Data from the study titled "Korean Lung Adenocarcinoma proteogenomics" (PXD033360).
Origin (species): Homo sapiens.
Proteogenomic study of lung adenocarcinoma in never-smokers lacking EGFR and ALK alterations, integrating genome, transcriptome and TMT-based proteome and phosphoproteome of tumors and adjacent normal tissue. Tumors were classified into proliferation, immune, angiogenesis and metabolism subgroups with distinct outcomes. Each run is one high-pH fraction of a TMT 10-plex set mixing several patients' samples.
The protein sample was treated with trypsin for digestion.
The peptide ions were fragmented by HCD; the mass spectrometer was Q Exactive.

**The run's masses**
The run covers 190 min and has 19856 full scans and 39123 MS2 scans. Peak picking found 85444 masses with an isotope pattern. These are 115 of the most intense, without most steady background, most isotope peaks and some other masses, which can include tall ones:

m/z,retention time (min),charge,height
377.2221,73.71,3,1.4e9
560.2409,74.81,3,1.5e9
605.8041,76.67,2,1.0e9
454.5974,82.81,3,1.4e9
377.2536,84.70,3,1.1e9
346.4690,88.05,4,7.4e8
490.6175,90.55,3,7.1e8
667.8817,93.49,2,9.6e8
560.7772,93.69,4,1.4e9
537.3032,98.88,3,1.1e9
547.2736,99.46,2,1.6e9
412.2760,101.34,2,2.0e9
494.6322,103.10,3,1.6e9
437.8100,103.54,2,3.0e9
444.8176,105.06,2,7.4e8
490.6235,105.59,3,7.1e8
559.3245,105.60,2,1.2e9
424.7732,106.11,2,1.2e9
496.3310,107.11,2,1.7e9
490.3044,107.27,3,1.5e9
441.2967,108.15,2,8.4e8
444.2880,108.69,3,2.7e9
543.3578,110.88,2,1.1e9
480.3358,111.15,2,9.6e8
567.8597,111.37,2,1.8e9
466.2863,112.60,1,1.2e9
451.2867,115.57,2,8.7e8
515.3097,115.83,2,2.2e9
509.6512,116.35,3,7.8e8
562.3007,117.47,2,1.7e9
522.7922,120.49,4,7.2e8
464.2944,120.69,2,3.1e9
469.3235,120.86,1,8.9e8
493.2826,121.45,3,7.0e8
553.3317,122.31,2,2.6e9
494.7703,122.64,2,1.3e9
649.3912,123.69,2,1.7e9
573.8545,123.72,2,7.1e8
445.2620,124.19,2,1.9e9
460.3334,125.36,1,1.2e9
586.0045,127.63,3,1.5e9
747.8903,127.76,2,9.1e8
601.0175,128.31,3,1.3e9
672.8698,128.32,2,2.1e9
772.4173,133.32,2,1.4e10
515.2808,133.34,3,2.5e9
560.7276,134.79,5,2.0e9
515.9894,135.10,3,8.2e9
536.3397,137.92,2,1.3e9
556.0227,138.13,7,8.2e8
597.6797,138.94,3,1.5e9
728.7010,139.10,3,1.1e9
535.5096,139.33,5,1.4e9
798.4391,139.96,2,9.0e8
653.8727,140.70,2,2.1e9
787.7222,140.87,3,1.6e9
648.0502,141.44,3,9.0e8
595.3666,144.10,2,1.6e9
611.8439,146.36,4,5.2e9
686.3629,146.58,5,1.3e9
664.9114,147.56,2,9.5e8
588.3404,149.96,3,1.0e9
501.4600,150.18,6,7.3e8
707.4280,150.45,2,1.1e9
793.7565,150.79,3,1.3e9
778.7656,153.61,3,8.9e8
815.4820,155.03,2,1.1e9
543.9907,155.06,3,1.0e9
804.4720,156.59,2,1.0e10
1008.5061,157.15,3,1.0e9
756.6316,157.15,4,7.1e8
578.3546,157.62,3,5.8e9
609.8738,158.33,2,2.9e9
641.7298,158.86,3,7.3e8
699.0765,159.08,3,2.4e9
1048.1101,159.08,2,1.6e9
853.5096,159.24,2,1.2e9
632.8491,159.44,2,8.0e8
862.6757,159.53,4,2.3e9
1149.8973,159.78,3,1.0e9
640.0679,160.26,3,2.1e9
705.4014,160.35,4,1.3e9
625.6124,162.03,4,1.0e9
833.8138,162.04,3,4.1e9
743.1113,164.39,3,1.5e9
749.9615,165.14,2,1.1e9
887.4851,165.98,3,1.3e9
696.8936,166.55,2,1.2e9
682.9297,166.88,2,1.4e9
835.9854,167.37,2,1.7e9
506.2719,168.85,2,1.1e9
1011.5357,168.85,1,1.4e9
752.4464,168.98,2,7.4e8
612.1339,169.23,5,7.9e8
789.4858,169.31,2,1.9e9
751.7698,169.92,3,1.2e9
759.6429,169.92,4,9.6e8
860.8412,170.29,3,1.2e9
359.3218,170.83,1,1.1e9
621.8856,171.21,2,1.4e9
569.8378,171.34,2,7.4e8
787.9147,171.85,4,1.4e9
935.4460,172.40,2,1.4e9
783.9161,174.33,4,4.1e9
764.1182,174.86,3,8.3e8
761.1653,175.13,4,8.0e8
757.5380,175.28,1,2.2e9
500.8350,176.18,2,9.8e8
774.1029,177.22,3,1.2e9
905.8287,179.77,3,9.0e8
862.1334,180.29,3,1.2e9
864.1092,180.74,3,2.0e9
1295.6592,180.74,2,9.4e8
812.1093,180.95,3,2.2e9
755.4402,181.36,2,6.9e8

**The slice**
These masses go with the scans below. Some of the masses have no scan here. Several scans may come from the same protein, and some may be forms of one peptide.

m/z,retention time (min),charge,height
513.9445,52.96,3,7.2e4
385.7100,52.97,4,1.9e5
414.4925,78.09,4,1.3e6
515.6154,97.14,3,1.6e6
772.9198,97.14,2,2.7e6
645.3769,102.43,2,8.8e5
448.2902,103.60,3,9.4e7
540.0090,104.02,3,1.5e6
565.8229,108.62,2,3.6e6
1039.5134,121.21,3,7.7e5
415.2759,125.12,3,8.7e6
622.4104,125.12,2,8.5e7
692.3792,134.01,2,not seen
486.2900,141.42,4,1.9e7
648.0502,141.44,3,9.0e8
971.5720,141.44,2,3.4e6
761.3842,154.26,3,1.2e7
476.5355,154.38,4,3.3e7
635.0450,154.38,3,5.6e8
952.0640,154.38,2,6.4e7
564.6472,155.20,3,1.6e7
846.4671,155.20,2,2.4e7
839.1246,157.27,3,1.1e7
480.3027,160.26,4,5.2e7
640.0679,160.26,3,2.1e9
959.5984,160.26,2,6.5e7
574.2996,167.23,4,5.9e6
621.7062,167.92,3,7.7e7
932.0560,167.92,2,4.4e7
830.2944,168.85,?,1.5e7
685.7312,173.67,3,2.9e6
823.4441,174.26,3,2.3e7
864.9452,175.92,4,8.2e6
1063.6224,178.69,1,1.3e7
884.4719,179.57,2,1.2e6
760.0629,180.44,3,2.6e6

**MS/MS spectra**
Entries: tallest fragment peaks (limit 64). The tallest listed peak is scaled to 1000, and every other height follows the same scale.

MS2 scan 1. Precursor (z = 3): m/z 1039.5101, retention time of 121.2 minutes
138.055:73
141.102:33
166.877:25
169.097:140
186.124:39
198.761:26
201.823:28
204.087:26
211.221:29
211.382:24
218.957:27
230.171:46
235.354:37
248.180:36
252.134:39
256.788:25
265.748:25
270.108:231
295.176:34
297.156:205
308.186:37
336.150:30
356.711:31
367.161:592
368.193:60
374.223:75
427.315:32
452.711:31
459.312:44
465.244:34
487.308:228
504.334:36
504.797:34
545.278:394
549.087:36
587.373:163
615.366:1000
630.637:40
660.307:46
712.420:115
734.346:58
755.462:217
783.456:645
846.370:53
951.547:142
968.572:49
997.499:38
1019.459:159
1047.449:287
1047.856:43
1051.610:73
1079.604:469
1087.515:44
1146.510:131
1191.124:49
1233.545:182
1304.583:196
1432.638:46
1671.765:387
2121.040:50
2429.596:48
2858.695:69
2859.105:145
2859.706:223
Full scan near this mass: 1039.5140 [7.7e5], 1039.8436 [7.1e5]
ID: [TMT6plex]-GSLQPAPAQPPGDPAAQASVSNGEDAGGGAGR
Confidence: 0.99
Not ruled out: -
Source protein: Ubiquitin domain-containing protein UBFD1 (UBFD1, O14562)
Explained peaks:
545.28  y(7)
660.31  y(8)
846.37  y(10)
1047.45  y(12)
1146.51  y(13)
1233.55  y(14)
1304.58  y(15)
1432.64  y(16)
1671.77  y(19)
1019.46  y(23)++
374.22  b(2)
487.31  b(3)
615.37  b(4)
712.42  b(5)
783.46  b(6)
951.55  b(8)
1079.60  b(9)
459.31  a(3)
587.37  a(4)
755.46  a(6)
1051.61  a(9)
141.10  int PA-CO
169.10  int PA
252.13  int PPG
270.11  int PGD
297.16  int QPA
367.16  int PPGD
368.19  int APAQ
465.24  int PAPAQ
230.17  tag ion

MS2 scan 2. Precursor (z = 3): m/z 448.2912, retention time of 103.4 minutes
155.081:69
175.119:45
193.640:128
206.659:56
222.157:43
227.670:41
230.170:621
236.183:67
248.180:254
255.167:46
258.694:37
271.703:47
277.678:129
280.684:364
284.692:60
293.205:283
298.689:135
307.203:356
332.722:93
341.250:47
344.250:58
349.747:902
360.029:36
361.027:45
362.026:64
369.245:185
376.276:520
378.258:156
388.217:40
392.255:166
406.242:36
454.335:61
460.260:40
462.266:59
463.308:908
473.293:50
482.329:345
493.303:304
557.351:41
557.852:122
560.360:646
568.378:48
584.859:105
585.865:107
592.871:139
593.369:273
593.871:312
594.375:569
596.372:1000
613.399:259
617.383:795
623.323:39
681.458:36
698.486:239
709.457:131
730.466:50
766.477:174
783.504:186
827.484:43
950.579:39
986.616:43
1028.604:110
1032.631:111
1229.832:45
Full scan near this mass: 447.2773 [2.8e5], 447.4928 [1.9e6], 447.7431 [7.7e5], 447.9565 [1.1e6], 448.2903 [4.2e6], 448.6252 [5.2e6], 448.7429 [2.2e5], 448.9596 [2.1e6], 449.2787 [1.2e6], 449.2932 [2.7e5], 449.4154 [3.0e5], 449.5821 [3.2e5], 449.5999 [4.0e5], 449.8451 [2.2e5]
ID: [TMT6plex]-RLNIGPSK[TMT6plex]
Confidence: 0.99
Not ruled out: -
Source protein: Collagen alpha-3(VI) chain (COL6A3, P12111)
Explained peaks:
376.28  y(1)
463.31  y(2)
560.36  y(3)
280.68  y(3)++
617.38  y(4)
730.47  y(5)
193.64  b(1)++
613.40  b(3)
307.20  b(3)++
783.50  b(5)
392.26  b(5)++
827.48  y(6)-NH3
482.33  b(2)-NH3
596.37  b(3)-NH3
298.69  b(3)-NH3++
709.46  b(4)-NH3
766.48  b(5)-NH3
155.08  int GP
230.17  tag ion

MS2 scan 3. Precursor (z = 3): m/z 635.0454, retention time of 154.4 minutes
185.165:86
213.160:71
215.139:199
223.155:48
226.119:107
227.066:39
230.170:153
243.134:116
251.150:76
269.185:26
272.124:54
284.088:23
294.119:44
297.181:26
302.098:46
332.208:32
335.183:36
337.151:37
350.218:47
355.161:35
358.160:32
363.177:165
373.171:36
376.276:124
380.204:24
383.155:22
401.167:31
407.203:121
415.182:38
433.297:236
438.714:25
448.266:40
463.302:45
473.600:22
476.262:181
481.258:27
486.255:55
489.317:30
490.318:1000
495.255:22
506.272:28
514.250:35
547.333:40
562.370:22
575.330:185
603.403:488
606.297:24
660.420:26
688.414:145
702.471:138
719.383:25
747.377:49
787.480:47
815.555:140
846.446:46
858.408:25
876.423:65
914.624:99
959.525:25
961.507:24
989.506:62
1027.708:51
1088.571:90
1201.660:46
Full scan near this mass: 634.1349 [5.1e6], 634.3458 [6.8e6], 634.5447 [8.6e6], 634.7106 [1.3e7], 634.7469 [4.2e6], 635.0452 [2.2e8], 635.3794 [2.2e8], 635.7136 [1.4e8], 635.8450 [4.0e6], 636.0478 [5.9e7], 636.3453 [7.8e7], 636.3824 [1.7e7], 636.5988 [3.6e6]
ID: IEDGVPQHLVLVLGGK[TMT6plex]
Confidence: 0.99
Not ruled out: -
Source protein: Collagen alpha-3(VI) chain (COL6A3, P12111)
Explained peaks:
376.28  y(1)
433.30  y(2)
490.32  y(3)
603.40  y(4)
702.47  y(5)
815.56  y(6)
914.62  y(7)
1027.71  y(8)
243.13  b(2)
358.16  b(3)
415.18  b(4)
514.25  b(5)
876.42  b(8)
438.71  b(8)++
989.51  b(9)
495.26  b(9)++
1088.57  b(10)
1201.66  b(11)
858.41  b(8)-H2O
486.26  b(9)-H2O++
215.14  a(2)
961.51  a(9)
185.17  int LV-CO
213.16  int LV
223.16  int HL-CO
226.12  int PQ
251.15  int HL
272.12  int DGV
284.09  int EDG-H2O
302.10  int EDG
350.22  int HLV
363.18  int PQH
401.17  int EDGV
463.30  int HLVL
476.26  int PQHL
575.33  int PQHLV
688.41  int PQHLVL
230.17  tag ion

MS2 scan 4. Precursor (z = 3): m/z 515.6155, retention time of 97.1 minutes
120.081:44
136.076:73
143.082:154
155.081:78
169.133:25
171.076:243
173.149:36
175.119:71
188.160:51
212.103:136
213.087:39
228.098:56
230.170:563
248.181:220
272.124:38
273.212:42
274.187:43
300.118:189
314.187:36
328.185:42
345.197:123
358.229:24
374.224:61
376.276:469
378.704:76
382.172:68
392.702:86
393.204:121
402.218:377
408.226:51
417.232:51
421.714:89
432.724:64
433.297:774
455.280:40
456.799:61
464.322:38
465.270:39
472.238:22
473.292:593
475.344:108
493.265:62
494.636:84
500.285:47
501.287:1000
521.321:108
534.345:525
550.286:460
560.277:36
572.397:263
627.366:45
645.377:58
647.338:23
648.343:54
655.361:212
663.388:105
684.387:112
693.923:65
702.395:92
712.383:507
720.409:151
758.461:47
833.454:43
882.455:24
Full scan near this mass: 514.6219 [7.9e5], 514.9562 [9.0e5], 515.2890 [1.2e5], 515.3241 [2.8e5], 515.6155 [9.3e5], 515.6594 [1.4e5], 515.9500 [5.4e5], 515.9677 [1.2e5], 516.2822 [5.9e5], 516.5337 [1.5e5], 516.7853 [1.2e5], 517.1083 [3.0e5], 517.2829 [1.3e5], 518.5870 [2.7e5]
ID: [TMT6plex]-DGVPGGP[Oxidation]GETGK[TMT6plex]
Confidence: 0.90
Not ruled out: -
Source protein: Collagen alpha-3(VI) chain (COL6A3, P12111)
Explained peaks:
376.28  y(1)
433.30  y(2)
534.35  y(3)
663.39  y(4)
720.41  y(5)
833.45  y(6)
417.23  y(6)++
345.20  b(1)
402.22  b(2)
501.29  b(3)
655.36  b(5)
712.38  b(6)
882.46  b(8)
645.38  y(4)-H2O
702.40  y(5)-H2O
408.23  y(6)-H2O++
374.22  a(2)
473.29  a(3)
627.37  a(5)
684.39  a(6)
143.08  int GP[Oxidation]-CO
155.08  int PG
171.08  int GP[Oxidation]
212.10  int PGG
228.10  int GGP[Oxidation]
300.12  int P[Oxidation]GE
382.17  int PGGP[Oxidation]G
230.17  tag ion

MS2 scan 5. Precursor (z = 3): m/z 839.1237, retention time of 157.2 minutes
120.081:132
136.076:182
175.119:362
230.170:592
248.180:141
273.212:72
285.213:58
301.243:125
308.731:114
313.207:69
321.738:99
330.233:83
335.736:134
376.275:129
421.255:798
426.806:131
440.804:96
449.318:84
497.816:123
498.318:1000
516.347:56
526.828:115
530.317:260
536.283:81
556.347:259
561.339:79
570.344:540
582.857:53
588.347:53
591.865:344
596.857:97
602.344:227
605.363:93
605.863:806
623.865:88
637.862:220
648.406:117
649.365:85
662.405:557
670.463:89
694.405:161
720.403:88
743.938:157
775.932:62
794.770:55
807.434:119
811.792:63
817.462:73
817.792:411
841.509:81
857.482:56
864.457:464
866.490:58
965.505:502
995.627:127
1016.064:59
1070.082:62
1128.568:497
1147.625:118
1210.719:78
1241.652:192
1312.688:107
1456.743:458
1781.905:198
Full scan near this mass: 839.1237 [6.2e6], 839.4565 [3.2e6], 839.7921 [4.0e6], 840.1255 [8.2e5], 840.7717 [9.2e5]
ID: [TMT6plex]-M[Oxidation]K[TMT6plex]PLDGSALYTGSALDFVR
Confidence: 0.99
Not ruled out: -
Source protein: Collagen alpha-3(VI) chain (COL6A3, P12111)
Explained peaks:
175.12  y(1)
421.26  y(3)
536.28  y(4)
649.37  y(5)
720.40  y(6)
807.43  y(7)
864.46  y(8)
965.51  y(9)
1128.57  y(10)
1241.65  y(11)
1312.69  y(12)
1456.74  y(14)
1781.91  y(17)
1070.08  y(18)++
530.32  b(5)++
602.34  b(7)++
637.86  b(8)++
694.41  b(9)++
775.93  b(10)++
670.46  b(2)-CH4SO
995.63  b(5)-CH4SO
1210.72  b(8)-CH4SO
817.46  b(11)-H2O++
817.79  parent-CH4SO+++
120.08  F immonium
136.08  Y immonium
230.17  tag ion

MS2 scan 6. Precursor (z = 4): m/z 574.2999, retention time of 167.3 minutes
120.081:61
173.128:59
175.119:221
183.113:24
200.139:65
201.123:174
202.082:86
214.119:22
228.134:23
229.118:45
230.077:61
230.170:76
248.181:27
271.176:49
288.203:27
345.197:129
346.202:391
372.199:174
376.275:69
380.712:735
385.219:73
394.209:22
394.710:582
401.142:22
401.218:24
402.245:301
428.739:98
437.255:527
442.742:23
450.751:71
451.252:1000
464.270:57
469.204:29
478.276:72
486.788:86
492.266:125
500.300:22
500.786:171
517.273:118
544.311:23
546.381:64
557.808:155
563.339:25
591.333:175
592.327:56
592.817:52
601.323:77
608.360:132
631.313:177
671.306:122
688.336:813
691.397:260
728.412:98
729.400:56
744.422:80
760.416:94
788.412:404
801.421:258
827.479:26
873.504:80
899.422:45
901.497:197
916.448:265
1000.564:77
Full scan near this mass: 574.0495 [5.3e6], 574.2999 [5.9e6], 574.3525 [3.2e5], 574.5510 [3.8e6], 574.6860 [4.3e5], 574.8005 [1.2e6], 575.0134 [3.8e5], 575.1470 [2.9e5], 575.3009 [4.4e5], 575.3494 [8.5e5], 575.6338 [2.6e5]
ID: [TMT6plex]-DFVM[Oxidation]NLVNSLDIGNDNIR
Confidence: 0.90
Not ruled out: -
Source protein: Collagen alpha-3(VI) chain (COL6A3, P12111)
Explained peaks:
175.12  y(1)
288.20  y(2)
402.25  y(3)
517.27  y(4)
631.31  y(5)
688.34  y(6)
801.42  y(7)
401.22  y(7)++
916.45  y(8)
345.20  b(1)
492.27  b(2)
591.33  b(3)
271.18  y(2)-NH3
385.22  y(3)-NH3
671.31  y(6)-NH3
899.42  y(8)-NH3
788.41  b(5)-CH4SO
901.50  b(6)-CH4SO
1000.56  b(7)-CH4SO
464.27  a(2)
563.34  a(3)
401.14  int GNDN
120.08  F immonium
230.17  tag ion

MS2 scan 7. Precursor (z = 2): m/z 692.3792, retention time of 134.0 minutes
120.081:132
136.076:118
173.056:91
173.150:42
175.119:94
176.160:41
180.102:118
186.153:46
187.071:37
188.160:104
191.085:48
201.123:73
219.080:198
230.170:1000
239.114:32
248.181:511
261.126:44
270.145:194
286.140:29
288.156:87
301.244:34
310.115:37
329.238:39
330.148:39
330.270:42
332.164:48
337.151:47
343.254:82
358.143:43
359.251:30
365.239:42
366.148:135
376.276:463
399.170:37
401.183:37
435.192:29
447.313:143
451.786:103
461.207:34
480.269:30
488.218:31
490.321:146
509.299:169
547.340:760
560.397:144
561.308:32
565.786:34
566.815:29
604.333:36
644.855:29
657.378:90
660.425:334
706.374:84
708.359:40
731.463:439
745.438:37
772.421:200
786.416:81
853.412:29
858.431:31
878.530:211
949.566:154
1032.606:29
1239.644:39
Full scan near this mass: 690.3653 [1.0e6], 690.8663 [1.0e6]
ID: SSIM[Oxidation]AFAIGNK[TMT6plex]
Confidence: 0.99
Not ruled out: -
Source protein: Collagen alpha-3(VI) chain (COL6A3, P12111)
Explained peaks:
376.28  y(1)
490.32  y(2)
547.34  y(3)
660.43  y(4)
731.46  y(5)
878.53  y(6)
949.57  y(7)
288.16  b(3)
435.19  b(4)
359.25  y(1)-NH3
1032.61  y(8)-CH4SO
270.15  b(3)-H2O
488.22  b(5)-H2O
332.16  int IM[Oxidation]A
366.15  int M[Oxidation]AF
120.08  F immonium
230.17  tag ion

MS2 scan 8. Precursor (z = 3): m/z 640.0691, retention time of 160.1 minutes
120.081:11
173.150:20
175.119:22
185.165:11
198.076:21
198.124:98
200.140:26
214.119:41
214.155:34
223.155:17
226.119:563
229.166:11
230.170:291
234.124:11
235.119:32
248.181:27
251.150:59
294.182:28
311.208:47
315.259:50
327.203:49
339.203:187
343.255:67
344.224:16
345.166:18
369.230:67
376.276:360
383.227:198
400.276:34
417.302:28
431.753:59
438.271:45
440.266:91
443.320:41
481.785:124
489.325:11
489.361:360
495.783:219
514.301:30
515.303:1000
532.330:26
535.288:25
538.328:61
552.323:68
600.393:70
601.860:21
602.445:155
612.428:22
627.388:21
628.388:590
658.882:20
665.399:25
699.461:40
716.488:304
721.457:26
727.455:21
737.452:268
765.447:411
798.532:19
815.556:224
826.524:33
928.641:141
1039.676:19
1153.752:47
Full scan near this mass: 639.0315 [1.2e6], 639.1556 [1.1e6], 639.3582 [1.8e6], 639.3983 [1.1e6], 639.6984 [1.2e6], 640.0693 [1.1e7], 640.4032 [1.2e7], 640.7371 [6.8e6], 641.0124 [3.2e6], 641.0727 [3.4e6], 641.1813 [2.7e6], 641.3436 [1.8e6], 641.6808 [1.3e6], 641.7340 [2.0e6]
ID: [TMT6plex]-IGDLHPQIVNLLK[TMT6plex]
Confidence: 0.99
Not ruled out: -
Source protein: Collagen alpha-3(VI) chain (COL6A3, P12111)
Explained peaks:
376.28  y(1)
489.36  y(2)
602.45  y(3)
716.49  y(4)
815.56  y(5)
928.64  y(6)
1153.75  y(8)
343.26  b(1)
400.28  b(2)
515.30  b(3)
628.39  b(4)
765.45  b(5)
383.23  b(5)++
431.75  b(6)++
495.78  b(7)++
552.32  b(8)++
601.86  b(9)++
658.88  b(10)++
699.46  y(4)-NH3
798.53  y(5)-NH3
1039.68  y(7)-NH3
315.26  a(1)
600.39  a(4)
737.45  a(5)
198.12  int PQ-CO
214.12  int VN
223.16  int LH-CO
226.12  int PQ
235.12  int HP
251.15  int LH
327.20  int IVN
339.20  int PQI
438.27  int PQIV
665.40  int PQIVNL
230.17  tag ion

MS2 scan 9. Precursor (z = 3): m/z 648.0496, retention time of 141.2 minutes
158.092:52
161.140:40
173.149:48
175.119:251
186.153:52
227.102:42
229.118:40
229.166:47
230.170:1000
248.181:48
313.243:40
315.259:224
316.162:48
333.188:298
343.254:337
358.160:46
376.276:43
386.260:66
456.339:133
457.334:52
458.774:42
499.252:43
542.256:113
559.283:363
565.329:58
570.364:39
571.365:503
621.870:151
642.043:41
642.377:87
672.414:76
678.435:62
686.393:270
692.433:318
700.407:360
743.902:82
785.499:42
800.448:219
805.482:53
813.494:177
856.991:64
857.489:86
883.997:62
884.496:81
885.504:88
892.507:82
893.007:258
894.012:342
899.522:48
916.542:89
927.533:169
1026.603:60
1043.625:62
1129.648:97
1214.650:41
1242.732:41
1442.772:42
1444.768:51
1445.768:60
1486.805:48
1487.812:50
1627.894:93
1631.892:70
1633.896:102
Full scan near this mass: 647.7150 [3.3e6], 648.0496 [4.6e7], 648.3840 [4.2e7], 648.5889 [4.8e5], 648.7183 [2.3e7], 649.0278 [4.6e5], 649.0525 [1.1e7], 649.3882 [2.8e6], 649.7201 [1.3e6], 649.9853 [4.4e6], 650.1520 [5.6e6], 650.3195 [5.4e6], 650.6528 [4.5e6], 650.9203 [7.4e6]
ID: [TMT6plex]-IIDELNVK[TMT6plex]PEGTR
Confidence: 0.99
Not ruled out: -
Source protein: Collagen alpha-3(VI) chain (COL6A3, P12111)
Explained peaks:
175.12  y(1)
333.19  y(3)
559.28  y(5)
916.54  y(6)
458.77  y(6)++
1129.65  y(8)
565.33  y(8)++
1242.73  y(9)
621.87  y(9)++
686.39  y(10)++
1486.81  y(11)
743.90  y(11)++
800.45  y(12)++
343.25  b(1)
456.34  b(2)
571.37  b(3)
700.41  b(4)
813.49  b(5)
927.53  b(6)
1026.60  b(7)
692.43  b(8)++
805.48  b(10)++
158.09  y(1)-NH3
316.16  y(3)-NH3
542.26  y(5)-NH3
899.52  y(6)-NH3
315.26  a(1)
672.41  a(4)
785.50  a(5)
642.04  parent-H2O+++
642.38  parent-NH3+++
227.10  int PE
229.12  int ID
358.16  int IDE
457.33  int VK[TMT6plex]
230.17  tag ion
1487.81  y(11) 13C

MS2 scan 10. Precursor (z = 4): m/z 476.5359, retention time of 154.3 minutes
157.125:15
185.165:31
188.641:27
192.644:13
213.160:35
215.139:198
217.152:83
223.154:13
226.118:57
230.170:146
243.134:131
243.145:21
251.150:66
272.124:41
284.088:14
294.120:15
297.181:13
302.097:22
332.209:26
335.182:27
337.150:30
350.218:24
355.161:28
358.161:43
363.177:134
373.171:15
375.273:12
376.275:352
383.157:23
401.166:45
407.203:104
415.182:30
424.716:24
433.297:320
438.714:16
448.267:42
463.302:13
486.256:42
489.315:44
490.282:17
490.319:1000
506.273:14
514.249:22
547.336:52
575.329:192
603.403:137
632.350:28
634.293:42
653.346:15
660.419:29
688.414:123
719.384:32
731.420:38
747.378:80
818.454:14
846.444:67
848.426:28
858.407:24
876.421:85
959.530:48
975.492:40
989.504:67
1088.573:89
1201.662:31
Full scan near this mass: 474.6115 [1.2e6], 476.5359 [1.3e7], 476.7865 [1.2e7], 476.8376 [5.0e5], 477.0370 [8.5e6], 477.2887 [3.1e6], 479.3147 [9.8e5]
The same neutral mass as scan 3, at another charge and at about the same time. Recurring here: that scan's b(8)++, b(9), b(10), b(11), y(1), y(2), y(3) and y(4).
ID: IEDGVPQHLVLVLGGK[TMT6plex]
Confidence: 0.99
Not ruled out: -
Source protein: Collagen alpha-3(VI) chain (COL6A3, P12111)
Explained peaks:
376.28  y(1)
188.64  y(1)++
433.30  y(2)
217.15  y(2)++
490.32  y(3)
603.40  y(4)
448.27  y(15)++++
243.13  b(2)
358.16  b(3)
415.18  b(4)
514.25  b(5)
876.42  b(8)
438.71  b(8)++
989.50  b(9)
1088.57  b(10)
1201.66  b(11)
858.41  b(8)-H2O
215.14  a(2)
486.26  a(5)
848.43  a(8)
185.17  int LV-CO
213.16  int LV
223.15  int HL-CO
226.12  int PQ
251.15  int HL
272.12  int DGV
284.09  int EDG-H2O
302.10  int EDG
350.22  int HLV
363.18  int PQH
401.17  int EDGV
463.30  int HLVL
575.33  int PQHLV
688.41  int PQHLVL
230.17  tag ion

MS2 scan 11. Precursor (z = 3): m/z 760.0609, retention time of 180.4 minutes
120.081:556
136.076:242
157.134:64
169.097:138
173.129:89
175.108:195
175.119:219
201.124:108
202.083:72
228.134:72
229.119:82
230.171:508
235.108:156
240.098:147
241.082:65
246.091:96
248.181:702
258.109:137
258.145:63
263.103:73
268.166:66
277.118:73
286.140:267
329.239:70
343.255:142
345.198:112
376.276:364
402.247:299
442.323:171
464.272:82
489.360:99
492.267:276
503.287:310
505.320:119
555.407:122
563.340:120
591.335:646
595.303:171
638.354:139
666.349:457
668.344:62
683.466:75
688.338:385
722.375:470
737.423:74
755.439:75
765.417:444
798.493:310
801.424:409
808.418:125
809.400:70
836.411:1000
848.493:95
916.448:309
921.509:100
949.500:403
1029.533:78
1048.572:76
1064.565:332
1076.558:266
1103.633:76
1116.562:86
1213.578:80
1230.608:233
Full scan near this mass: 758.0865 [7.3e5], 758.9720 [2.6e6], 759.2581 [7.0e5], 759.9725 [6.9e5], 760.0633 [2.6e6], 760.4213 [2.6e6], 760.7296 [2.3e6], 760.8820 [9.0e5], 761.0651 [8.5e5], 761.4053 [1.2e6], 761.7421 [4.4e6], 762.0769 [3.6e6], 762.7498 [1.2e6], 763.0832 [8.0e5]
Relative to scan 6, the neutral mass is about 16.01 Da lighter. Recurring here: that scan's b(1), b(2), b(3), y(1), y(3), y(6), y(7) and y(8).
ID: [TMT6plex]-DFVMNLVNSLDIGNDNIR
Confidence: 0.99
Not ruled out: -
Source protein: Collagen alpha-3(VI) chain (COL6A3, P12111)
Explained peaks:
175.12  y(1)
402.25  y(3)
688.34  y(6)
801.42  y(7)
916.45  y(8)
1029.53  y(9)
1116.56  y(10)
1230.61  y(11)
345.20  b(1)
492.27  b(2)
591.34  b(3)
722.38  b(4)
836.41  b(5)
949.50  b(6)
1048.57  b(7)
1213.58  y(11)-NH3
464.27  a(2)
563.34  a(3)
808.42  a(5)
921.51  a(6)
173.13  int SL-CO
201.12  int SL
202.08  int NS
228.13  int NL
229.12  int LD
246.09  int MN
286.14  int DIG
120.08  F immonium
230.17  tag ion

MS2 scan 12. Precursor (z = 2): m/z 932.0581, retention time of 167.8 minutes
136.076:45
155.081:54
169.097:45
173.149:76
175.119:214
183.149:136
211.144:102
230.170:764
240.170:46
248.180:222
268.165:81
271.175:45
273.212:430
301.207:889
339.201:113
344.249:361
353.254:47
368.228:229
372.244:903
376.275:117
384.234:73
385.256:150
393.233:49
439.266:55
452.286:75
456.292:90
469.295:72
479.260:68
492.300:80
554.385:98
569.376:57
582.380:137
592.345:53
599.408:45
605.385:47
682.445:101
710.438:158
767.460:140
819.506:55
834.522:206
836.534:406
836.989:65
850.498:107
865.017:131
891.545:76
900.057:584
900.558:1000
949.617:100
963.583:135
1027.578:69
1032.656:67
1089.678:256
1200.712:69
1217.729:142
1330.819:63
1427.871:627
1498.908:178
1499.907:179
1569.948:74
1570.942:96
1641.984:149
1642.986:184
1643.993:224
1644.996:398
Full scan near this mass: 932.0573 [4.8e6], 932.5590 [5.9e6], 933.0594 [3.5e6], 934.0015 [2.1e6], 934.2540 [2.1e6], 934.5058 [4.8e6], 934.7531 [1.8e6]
ID: [TMT6plex]-AAPLQGM[Oxidation]LPGLLAPLR
Confidence: 0.99
Not ruled out: -
Source protein: Collagen alpha-3(VI) chain (COL6A3, P12111)
Explained peaks:
175.12  y(1)
385.26  y(3)
456.29  y(4)
569.38  y(5)
836.53  y(8)
949.62  y(9)
301.21  b(1)
372.24  b(2)
469.30  b(3)
582.38  b(4)
710.44  b(5)
767.46  b(6)
1027.58  b(8)
271.18  y(2)-NH3
368.23  y(3)-NH3
439.27  y(4)-NH3
819.51  y(8)-NH3
1032.66  y(10)-CH4SO
1089.68  y(11)-CH4SO
1217.73  y(12)-CH4SO
1330.82  y(13)-CH4SO
1427.87  y(14)-CH4SO
1498.91  y(15)-CH4SO
850.50  b(7)-CH4SO
963.58  b(8)-CH4SO
273.21  a(1)
344.25  a(2)
554.39  a(4)
682.45  a(5)
900.06  parent-CH4SO++
268.17  int LPG
339.20  int PLQ
452.29  int PGLLA
230.17  tag ion
900.56  parent-CH4SO++ 13C
1499.91  y(15)-CH4SO 13C

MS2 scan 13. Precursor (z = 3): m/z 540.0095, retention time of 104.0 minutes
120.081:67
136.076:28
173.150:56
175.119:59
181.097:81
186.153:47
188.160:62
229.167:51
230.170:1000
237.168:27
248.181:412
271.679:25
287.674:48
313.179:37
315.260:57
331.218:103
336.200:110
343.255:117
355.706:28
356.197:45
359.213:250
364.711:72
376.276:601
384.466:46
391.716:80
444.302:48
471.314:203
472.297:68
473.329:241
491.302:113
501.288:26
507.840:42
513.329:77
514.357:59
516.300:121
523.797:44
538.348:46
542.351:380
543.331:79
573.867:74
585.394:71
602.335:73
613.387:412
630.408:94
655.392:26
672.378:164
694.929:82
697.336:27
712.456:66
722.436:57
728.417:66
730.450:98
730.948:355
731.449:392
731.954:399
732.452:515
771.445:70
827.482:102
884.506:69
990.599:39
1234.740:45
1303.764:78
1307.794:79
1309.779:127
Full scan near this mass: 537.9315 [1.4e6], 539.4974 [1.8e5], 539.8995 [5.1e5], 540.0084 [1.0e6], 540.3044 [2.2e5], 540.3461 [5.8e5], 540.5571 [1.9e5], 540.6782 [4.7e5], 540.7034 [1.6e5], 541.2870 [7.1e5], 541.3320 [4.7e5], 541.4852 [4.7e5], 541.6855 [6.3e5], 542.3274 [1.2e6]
ID: [TMT6plex]-EIAEVNK[TMT6plex]K[TMT6plex]
Confidence: 0.99
Not ruled out: -
Source protein: Mediator of RNA polymerase II transcription subunit 30 (MED30, Q96HR3)
Explained peaks:
376.28  y(1)
538.35  y(5)++
573.87  y(6)++
630.41  y(7)++
359.21  b(1)
472.30  b(2)
543.33  b(3)
672.38  b(4)
771.45  b(5)
331.22  a(1)
444.30  a(2)
230.17  tag ion

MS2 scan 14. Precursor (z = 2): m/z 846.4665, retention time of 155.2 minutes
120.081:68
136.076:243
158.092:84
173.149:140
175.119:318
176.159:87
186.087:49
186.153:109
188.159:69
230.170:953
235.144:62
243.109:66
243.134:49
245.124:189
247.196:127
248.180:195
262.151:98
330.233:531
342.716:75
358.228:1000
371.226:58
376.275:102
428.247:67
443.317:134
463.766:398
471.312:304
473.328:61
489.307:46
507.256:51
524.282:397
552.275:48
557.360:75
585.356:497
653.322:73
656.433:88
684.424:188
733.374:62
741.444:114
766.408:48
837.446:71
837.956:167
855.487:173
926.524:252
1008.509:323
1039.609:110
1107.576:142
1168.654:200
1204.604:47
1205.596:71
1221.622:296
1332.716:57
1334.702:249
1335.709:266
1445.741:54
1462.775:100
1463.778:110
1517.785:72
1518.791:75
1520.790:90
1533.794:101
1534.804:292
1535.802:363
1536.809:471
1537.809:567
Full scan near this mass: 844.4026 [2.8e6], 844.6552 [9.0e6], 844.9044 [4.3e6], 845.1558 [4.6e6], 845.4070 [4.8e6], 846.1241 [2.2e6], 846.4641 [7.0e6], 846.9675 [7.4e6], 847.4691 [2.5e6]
ID: [TMT6plex]-QINVGNALEYVSR
Confidence: 0.99
Not ruled out: -
Source protein: Collagen alpha-3(VI) chain (COL6A3, P12111)
Explained peaks:
175.12  y(1)
262.15  y(2)
524.28  y(4)
653.32  y(5)
766.41  y(6)
837.45  y(7)
1008.51  y(9)
1107.58  y(10)
1221.62  y(11)
1334.70  y(12)
358.23  b(1)
471.31  b(2)
585.36  b(3)
684.42  b(4)
741.44  b(5)
855.49  b(6)
926.52  b(7)
1039.61  b(8)
1168.65  b(9)
158.09  y(1)-NH3
245.12  y(2)-NH3
507.26  y(4)-NH3
1204.60  y(11)-NH3
330.23  a(1)
443.32  a(2)
557.36  a(3)
656.43  a(4)
837.96  parent-NH3++
186.09  int NA
243.11  int GNA
243.13  int LE
136.08  Y immonium
230.17  tag ion
1335.71  y(12) 13C

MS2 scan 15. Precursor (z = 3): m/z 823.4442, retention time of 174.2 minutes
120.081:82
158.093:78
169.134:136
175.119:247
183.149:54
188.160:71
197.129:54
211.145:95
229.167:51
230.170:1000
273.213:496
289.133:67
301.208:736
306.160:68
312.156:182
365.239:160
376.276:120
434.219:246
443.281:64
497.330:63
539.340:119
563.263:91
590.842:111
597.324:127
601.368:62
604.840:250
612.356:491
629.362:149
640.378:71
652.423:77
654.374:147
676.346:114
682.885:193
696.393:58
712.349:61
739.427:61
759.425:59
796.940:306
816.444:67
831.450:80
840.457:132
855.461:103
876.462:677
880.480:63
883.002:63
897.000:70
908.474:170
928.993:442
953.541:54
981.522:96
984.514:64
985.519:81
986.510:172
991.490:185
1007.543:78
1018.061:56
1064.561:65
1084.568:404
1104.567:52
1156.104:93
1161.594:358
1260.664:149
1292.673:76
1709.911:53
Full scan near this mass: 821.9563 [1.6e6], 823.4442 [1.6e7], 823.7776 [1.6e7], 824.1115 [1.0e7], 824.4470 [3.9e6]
ID: none found

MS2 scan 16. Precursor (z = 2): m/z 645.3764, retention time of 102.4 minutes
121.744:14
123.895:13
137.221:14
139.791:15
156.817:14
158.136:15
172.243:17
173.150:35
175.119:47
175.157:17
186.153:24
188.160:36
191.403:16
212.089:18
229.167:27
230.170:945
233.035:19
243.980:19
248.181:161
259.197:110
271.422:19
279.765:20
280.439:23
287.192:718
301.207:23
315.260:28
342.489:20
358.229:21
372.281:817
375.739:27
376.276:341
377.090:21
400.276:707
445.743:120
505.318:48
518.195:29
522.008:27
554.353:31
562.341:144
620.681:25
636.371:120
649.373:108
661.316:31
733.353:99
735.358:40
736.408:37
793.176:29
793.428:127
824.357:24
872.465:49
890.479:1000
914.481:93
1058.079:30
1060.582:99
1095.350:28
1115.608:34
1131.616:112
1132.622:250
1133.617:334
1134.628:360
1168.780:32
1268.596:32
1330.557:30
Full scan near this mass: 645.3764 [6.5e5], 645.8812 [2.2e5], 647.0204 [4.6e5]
ID: [TMT6plex]-GLPGSSGEK[TMT6plex]
Confidence: 0.99
Not ruled out: -
Source protein: Collagen alpha-3(VI) chain (COL6A3, P12111)
Explained peaks:
376.28  y(1)
505.32  y(2)
562.34  y(3)
649.37  y(4)
736.41  y(5)
793.43  y(6)
890.48  y(7)
445.74  y(7)++
287.19  b(1)
400.28  b(2)
554.35  b(4)
914.48  b(8)
872.47  y(7)-H2O
259.20  a(1)
372.28  a(2)
636.37  parent-H2O++
230.17  tag ion

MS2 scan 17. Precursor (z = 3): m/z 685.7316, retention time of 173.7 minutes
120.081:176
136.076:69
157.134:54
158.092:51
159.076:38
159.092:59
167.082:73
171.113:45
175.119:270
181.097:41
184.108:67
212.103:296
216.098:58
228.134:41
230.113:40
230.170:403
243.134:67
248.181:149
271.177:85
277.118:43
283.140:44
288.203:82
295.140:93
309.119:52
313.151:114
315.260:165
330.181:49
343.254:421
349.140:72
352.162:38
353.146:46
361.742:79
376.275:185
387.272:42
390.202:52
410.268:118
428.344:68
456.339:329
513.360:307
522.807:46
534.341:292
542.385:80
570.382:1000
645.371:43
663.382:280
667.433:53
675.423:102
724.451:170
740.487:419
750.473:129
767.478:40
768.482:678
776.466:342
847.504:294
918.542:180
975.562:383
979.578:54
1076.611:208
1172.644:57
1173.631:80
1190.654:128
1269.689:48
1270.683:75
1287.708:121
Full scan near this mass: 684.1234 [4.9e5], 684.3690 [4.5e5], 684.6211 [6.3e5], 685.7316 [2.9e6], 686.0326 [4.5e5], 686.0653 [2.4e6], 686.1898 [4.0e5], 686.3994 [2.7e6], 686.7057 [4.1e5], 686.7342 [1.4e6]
ID: [TMT6plex]-LLGGPTPNTGAALEFVLR
Confidence: 0.99
Not ruled out: -
Source protein: Collagen alpha-3(VI) chain (COL6A3, P12111)
Explained peaks:
175.12  y(1)
288.20  y(2)
387.27  y(3)
534.34  y(4)
663.38  y(5)
776.47  y(6)
847.50  y(7)
918.54  y(8)
975.56  y(9)
1076.61  y(10)
1190.65  y(11)
1287.71  y(12)
343.25  b(1)
456.34  b(2)
513.36  b(3)
570.38  b(4)
667.43  b(5)
768.48  b(6)
979.58  b(8)
158.09  y(1)-NH3
271.18  y(2)-NH3
645.37  y(5)-H2O
1172.64  y(11)-H2O
1173.63  y(11)-NH3
1269.69  y(12)-H2O
1270.68  y(12)-NH3
750.47  b(6)-H2O
315.26  a(1)
428.34  a(2)
542.39  a(4)
740.49  a(6)
159.08  int TG
171.11  int LG
184.11  int PN-CO
212.10  int PN
216.10  int NT
228.13  int LGG
230.11  int TGA
243.13  int LE
277.12  int EF
295.14  int TPN-H2O
313.15  int TPN
390.20  int LEF
120.08  F immonium
230.17  tag ion

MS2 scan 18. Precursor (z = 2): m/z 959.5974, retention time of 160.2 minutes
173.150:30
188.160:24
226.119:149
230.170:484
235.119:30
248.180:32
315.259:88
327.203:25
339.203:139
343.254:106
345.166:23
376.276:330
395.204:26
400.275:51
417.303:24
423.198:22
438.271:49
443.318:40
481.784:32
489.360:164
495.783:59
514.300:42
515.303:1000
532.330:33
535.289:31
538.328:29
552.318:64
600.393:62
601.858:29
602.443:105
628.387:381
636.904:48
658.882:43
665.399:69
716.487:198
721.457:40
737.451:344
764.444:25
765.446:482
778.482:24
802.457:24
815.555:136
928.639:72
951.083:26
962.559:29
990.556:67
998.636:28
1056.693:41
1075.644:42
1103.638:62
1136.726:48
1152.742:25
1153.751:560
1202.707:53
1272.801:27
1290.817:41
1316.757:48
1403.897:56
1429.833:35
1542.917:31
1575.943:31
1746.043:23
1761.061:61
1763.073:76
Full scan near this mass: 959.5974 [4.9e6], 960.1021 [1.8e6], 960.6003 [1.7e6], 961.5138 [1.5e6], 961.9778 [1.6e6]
Same neutral mass as scan 8, at another charge and at about the same time. Recurring here: that scan's b(10)++, y(1), y(2), y(3), y(4), y(5), y(6) and y(8).
ID: [TMT6plex]-IGDLHPQIVNLLK[TMT6plex]
Confidence: 0.99
Not ruled out: -
Source protein: Collagen alpha-3(VI) chain (COL6A3, P12111)
Explained peaks:
376.28  y(1)
489.36  y(2)
602.44  y(3)
716.49  y(4)
815.56  y(5)
928.64  y(6)
1056.69  y(7)
1153.75  y(8)
1290.82  y(9)
1403.90  y(10)
1575.94  y(12)
343.25  b(1)
400.28  b(2)
515.30  b(3)
628.39  b(4)
765.45  b(5)
990.56  b(7)
495.78  b(7)++
1103.64  b(8)
1202.71  b(9)
601.86  b(9)++
1316.76  b(10)
658.88  b(10)++
1429.83  b(11)
1542.92  b(12)
1136.73  y(8)-NH3
315.26  a(1)
600.39  a(4)
737.45  a(5)
962.56  a(7)
1075.64  a(8)
951.08  parent-NH3++
226.12  int PQ
235.12  int HP
327.20  int IVN
339.20  int PQI
423.20  int GDLH
438.27  int PQIV
552.32  int PQIVN
665.40  int PQIVNL
230.17  tag ion

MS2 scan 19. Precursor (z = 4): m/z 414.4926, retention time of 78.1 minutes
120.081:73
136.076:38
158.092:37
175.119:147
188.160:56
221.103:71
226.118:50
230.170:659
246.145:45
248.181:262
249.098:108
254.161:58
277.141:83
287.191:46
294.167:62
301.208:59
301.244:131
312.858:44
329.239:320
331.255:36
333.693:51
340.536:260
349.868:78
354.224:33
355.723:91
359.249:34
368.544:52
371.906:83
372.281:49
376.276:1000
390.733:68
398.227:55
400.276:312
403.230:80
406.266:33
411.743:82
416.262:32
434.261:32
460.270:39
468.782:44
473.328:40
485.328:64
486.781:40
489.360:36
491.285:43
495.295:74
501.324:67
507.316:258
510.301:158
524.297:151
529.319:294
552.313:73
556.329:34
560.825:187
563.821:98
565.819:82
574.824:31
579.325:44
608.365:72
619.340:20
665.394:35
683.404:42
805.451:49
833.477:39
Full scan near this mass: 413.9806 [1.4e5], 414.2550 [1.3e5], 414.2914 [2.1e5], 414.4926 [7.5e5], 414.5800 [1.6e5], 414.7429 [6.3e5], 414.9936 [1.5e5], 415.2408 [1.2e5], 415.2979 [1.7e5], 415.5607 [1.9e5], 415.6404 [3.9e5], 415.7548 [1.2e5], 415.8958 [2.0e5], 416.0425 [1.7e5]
ID: [TMT6plex]-VAEHRPQTMK[TMT6plex]
Confidence: 0.99
Not ruled out: -
Source protein: Anoctamin-1 (ANO1, Q5XXA6)
Explained peaks:
376.28  y(1)
507.32  y(2)
254.16  y(2)++
608.37  y(3)
833.48  y(5)
495.30  y(6)++
563.82  y(7)++
329.24  b(1)
400.28  b(2)
529.32  b(3)
333.69  b(4)++
411.74  b(5)++
460.27  b(6)++
524.30  b(7)++
349.87  b(7)+++
574.82  b(8)++
359.25  y(1)-NH3
486.78  y(6)-NH3++
619.34  y(8)-H2O++
805.45  b(5)-NH3
403.23  b(5)-NH3++
565.82  b(8)-H2O++
301.24  a(1)
372.28  a(2)
501.32  a(3)
226.12  int PQ
294.17  int HR
230.17  tag ion

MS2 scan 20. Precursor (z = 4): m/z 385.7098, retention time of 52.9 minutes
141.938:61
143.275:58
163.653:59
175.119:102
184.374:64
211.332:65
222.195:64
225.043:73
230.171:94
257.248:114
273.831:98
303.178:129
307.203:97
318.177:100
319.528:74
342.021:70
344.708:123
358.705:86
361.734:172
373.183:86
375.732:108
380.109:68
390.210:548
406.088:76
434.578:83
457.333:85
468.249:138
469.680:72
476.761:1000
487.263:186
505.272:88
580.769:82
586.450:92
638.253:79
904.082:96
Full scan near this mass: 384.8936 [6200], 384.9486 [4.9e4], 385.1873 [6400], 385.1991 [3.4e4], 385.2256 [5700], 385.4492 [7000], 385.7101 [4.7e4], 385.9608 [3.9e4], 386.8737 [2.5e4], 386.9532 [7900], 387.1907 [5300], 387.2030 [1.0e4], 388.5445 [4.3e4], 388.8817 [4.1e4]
ID: [TMT6plex]-RVQHSDTPSGAR
Confidence: 0.99
Not ruled out: -
Source protein: Anoctamin-1 (ANO1, Q5XXA6)
Explained peaks:
175.12  y(1)
303.18  y(3)
390.21  y(4)
487.26  y(5)
307.20  b(3)++
375.73  b(4)++
476.76  b(6)++
318.18  b(6)+++
373.18  y(4)-NH3
468.25  b(6)-NH3++
230.17  tag ion

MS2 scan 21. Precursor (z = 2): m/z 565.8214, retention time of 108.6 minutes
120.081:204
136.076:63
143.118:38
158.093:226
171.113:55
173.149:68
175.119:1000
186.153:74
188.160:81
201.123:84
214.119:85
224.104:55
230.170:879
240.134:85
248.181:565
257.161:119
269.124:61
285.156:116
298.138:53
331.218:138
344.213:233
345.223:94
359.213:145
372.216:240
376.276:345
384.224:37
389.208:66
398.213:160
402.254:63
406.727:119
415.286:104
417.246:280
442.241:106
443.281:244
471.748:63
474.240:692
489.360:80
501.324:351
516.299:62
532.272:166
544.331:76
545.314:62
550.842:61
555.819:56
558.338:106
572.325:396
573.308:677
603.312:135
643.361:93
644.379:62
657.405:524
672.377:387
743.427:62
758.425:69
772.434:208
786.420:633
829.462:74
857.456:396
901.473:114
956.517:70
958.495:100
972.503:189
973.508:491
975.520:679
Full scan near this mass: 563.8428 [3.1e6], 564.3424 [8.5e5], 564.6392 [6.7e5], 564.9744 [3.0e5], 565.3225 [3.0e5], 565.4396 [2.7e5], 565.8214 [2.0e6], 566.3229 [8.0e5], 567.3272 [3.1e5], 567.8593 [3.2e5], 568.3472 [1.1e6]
ID: [TMT6plex]-Q[Deamidated]DVVNAVR
Confidence: 0.99
Not ruled out: -
Source protein: Collagen alpha-3(VI) chain (COL6A3, P12111)
Explained peaks:
175.12  y(1)
345.22  y(3)
558.34  y(5)
657.41  y(6)
772.43  y(7)
359.21  b(1)
474.24  b(2)
573.31  b(3)
672.38  b(4)
786.42  b(5)
857.46  b(6)
956.52  b(7)
158.09  y(1)-NH3
257.16  y(2)-NH3
442.24  y(4)-NH3
331.22  a(1)
545.31  a(3)
644.38  a(4)
758.43  a(5)
829.46  a(6)
143.12  int AV-CO
171.11  int AV
214.12  int VN
285.16  int VNA
384.22  int VVNA
230.17  tag ion

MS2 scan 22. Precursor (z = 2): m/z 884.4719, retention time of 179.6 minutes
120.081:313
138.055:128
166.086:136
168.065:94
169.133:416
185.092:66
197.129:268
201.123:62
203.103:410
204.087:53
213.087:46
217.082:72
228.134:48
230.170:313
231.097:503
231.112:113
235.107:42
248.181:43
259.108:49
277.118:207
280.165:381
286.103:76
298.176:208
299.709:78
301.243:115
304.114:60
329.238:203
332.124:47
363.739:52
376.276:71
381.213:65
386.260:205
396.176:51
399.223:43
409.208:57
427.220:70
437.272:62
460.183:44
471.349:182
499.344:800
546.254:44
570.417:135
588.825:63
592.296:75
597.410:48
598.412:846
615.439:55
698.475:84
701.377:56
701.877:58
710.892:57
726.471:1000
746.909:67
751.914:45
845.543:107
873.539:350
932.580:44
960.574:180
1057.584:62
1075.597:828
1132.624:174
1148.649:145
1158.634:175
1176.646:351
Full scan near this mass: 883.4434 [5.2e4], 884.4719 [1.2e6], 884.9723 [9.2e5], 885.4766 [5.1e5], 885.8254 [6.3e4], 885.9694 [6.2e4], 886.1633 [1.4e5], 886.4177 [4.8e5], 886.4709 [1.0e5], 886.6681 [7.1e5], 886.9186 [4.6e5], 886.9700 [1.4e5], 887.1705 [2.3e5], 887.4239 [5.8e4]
ID: [TMT6plex]-VGLVQFSDTPVTEF
Confidence: 0.99
Not ruled out: -
Source protein: Collagen alpha-3(VI) chain (COL6A3, P12111)
Explained peaks:
166.09  y(1)
396.18  y(3)
592.30  y(5)
329.24  b(1)
386.26  b(2)
499.34  b(3)
598.41  b(4)
726.47  b(5)
873.54  b(6)
960.57  b(7)
1075.60  b(8)
1176.65  b(9)
277.12  y(2)-H2O
1057.58  b(8)-H2O
1158.63  b(9)-H2O
301.24  a(1)
471.35  a(3)
570.42  a(4)
698.48  a(5)
845.54  a(6)
932.58  a(7)
1148.65  a(9)
169.13  int PV-CO
197.13  int PV
201.12  int VT
203.10  int TE-CO
213.09  int TE-H2O
217.08  int DT
228.13  int VQ
231.10  int TE
235.11  int FS
280.17  int TPV-H2O
286.10  int SDT-H2O
298.18  int TPV
304.11  int SDT
399.22  int TPVT
427.22  int PVTE
120.08  F immonium
230.17  tag ion

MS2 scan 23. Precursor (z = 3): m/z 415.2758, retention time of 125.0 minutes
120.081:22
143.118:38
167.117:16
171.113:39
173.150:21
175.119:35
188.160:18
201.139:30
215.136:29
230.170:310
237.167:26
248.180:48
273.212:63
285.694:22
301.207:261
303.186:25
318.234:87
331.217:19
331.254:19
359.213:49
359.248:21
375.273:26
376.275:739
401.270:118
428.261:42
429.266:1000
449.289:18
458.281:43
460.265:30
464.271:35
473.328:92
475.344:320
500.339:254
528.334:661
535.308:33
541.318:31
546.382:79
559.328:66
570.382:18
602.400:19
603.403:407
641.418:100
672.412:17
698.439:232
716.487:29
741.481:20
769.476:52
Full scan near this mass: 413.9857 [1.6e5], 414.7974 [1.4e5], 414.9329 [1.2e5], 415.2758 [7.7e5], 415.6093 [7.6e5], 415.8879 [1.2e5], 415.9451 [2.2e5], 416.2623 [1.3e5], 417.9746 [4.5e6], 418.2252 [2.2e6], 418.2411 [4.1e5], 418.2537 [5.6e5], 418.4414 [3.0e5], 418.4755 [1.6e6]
ID: [TMT6plex]-AQVLGAVK[TMT6plex]
Confidence: 0.99
Not ruled out: -
Source protein: Collagen alpha-3(VI) chain (COL6A3, P12111)
Explained peaks:
376.28  y(1)
475.34  y(2)
546.38  y(3)
603.40  y(4)
716.49  y(5)
301.21  b(1)
429.27  b(2)
528.33  b(3)
641.42  b(4)
698.44  b(5)
769.48  b(6)
359.25  y(1)-NH3
273.21  a(1)
401.27  a(2)
500.34  a(3)
741.48  a(6)
143.12  int LG-CO
171.11  int LG
230.17  tag ion

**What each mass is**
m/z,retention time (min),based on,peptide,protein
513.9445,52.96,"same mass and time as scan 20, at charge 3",[TMT6plex]-RVQHSDTPSGAR,ANO1
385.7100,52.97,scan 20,[TMT6plex]-RVQHSDTPSGAR,ANO1
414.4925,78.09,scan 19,[TMT6plex]-VAEHRPQTMK[TMT6plex],ANO1
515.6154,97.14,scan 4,[TMT6plex]-DGVPGGP[Oxidation]GETGK[TMT6plex],COL6A3
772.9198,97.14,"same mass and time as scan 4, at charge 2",[TMT6plex]-DGVPGGP[Oxidation]GETGK[TMT6plex],COL6A3
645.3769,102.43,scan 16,[TMT6plex]-GLPGSSGEK[TMT6plex],COL6A3
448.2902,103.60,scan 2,[TMT6plex]-RLNIGPSK[TMT6plex],COL6A3
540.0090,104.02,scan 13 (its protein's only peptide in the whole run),[TMT6plex]-EIAEVNK[TMT6plex]K[TMT6plex],MED30 (rests on one peptide)
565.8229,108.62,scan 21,[TMT6plex]-Q[Deamidated]DVVNAVR,COL6A3
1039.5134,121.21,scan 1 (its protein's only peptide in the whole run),[TMT6plex]-GSLQPAPAQPPGDPAAQASVSNGEDAGGGAGR,UBFD1 (rests on one peptide)
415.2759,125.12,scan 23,[TMT6plex]-AQVLGAVK[TMT6plex],COL6A3
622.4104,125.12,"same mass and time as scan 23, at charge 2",[TMT6plex]-AQVLGAVK[TMT6plex],COL6A3
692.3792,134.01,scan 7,SSIM[Oxidation]AFAIGNK[TMT6plex],COL6A3
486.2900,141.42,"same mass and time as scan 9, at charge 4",[TMT6plex]-IIDELNVK[TMT6plex]PEGTR,COL6A3
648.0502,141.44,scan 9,[TMT6plex]-IIDELNVK[TMT6plex]PEGTR,COL6A3
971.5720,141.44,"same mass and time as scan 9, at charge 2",[TMT6plex]-IIDELNVK[TMT6plex]PEGTR,COL6A3
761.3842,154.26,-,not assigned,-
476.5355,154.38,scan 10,IEDGVPQHLVLVLGGK[TMT6plex],COL6A3
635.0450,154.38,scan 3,IEDGVPQHLVLVLGGK[TMT6plex],COL6A3
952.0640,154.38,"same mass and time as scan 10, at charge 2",IEDGVPQHLVLVLGGK[TMT6plex],COL6A3
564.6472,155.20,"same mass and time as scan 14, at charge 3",[TMT6plex]-QINVGNALEYVSR,COL6A3
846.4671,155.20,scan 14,[TMT6plex]-QINVGNALEYVSR,COL6A3
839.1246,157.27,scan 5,[TMT6plex]-M[Oxidation]K[TMT6plex]PLDGSALYTGSALDFVR,COL6A3
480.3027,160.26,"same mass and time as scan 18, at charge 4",[TMT6plex]-IGDLHPQIVNLLK[TMT6plex],COL6A3
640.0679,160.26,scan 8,[TMT6plex]-IGDLHPQIVNLLK[TMT6plex],COL6A3
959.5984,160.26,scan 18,[TMT6plex]-IGDLHPQIVNLLK[TMT6plex],COL6A3
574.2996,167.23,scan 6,[TMT6plex]-DFVM[Oxidation]NLVNSLDIGNDNIR,COL6A3
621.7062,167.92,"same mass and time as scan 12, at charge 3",[TMT6plex]-AAPLQGM[Oxidation]LPGLLAPLR,COL6A3
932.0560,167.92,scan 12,[TMT6plex]-AAPLQGM[Oxidation]LPGLLAPLR,COL6A3
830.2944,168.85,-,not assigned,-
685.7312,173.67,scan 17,[TMT6plex]-LLGGPTPNTGAALEFVLR,COL6A3
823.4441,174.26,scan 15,not assigned,-
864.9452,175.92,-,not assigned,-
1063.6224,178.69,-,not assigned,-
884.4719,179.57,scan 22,[TMT6plex]-VGLVQFSDTPVTEF,COL6A3
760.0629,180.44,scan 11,[TMT6plex]-DFVMNLVNSLDIGNDNIR,COL6A3

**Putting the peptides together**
- Scans 2, 3, 4, 5, 6, 7, 8, 9, 10, 11, 12, 14, 16, 17, 18, 21, 22 and 23: 15 peptides of Collagen alpha-3(VI) chain (COL6A3, P12111). These scans cover residues 303-310, 515-533, 575-585, 610-625, 660-691, 862-874, 1002-1014, 1089-1096, 1100-1117, 1309-1321, 1465-1472, 1536-1551, 2122-2130 and 2185-2196 of its 3177 residues.
- Scans 19 and 20: 2 peptides of Anoctamin-1 (ANO1, Q5XXA6). These scans cover residues 82-93 and 209-218 of its 986 residues.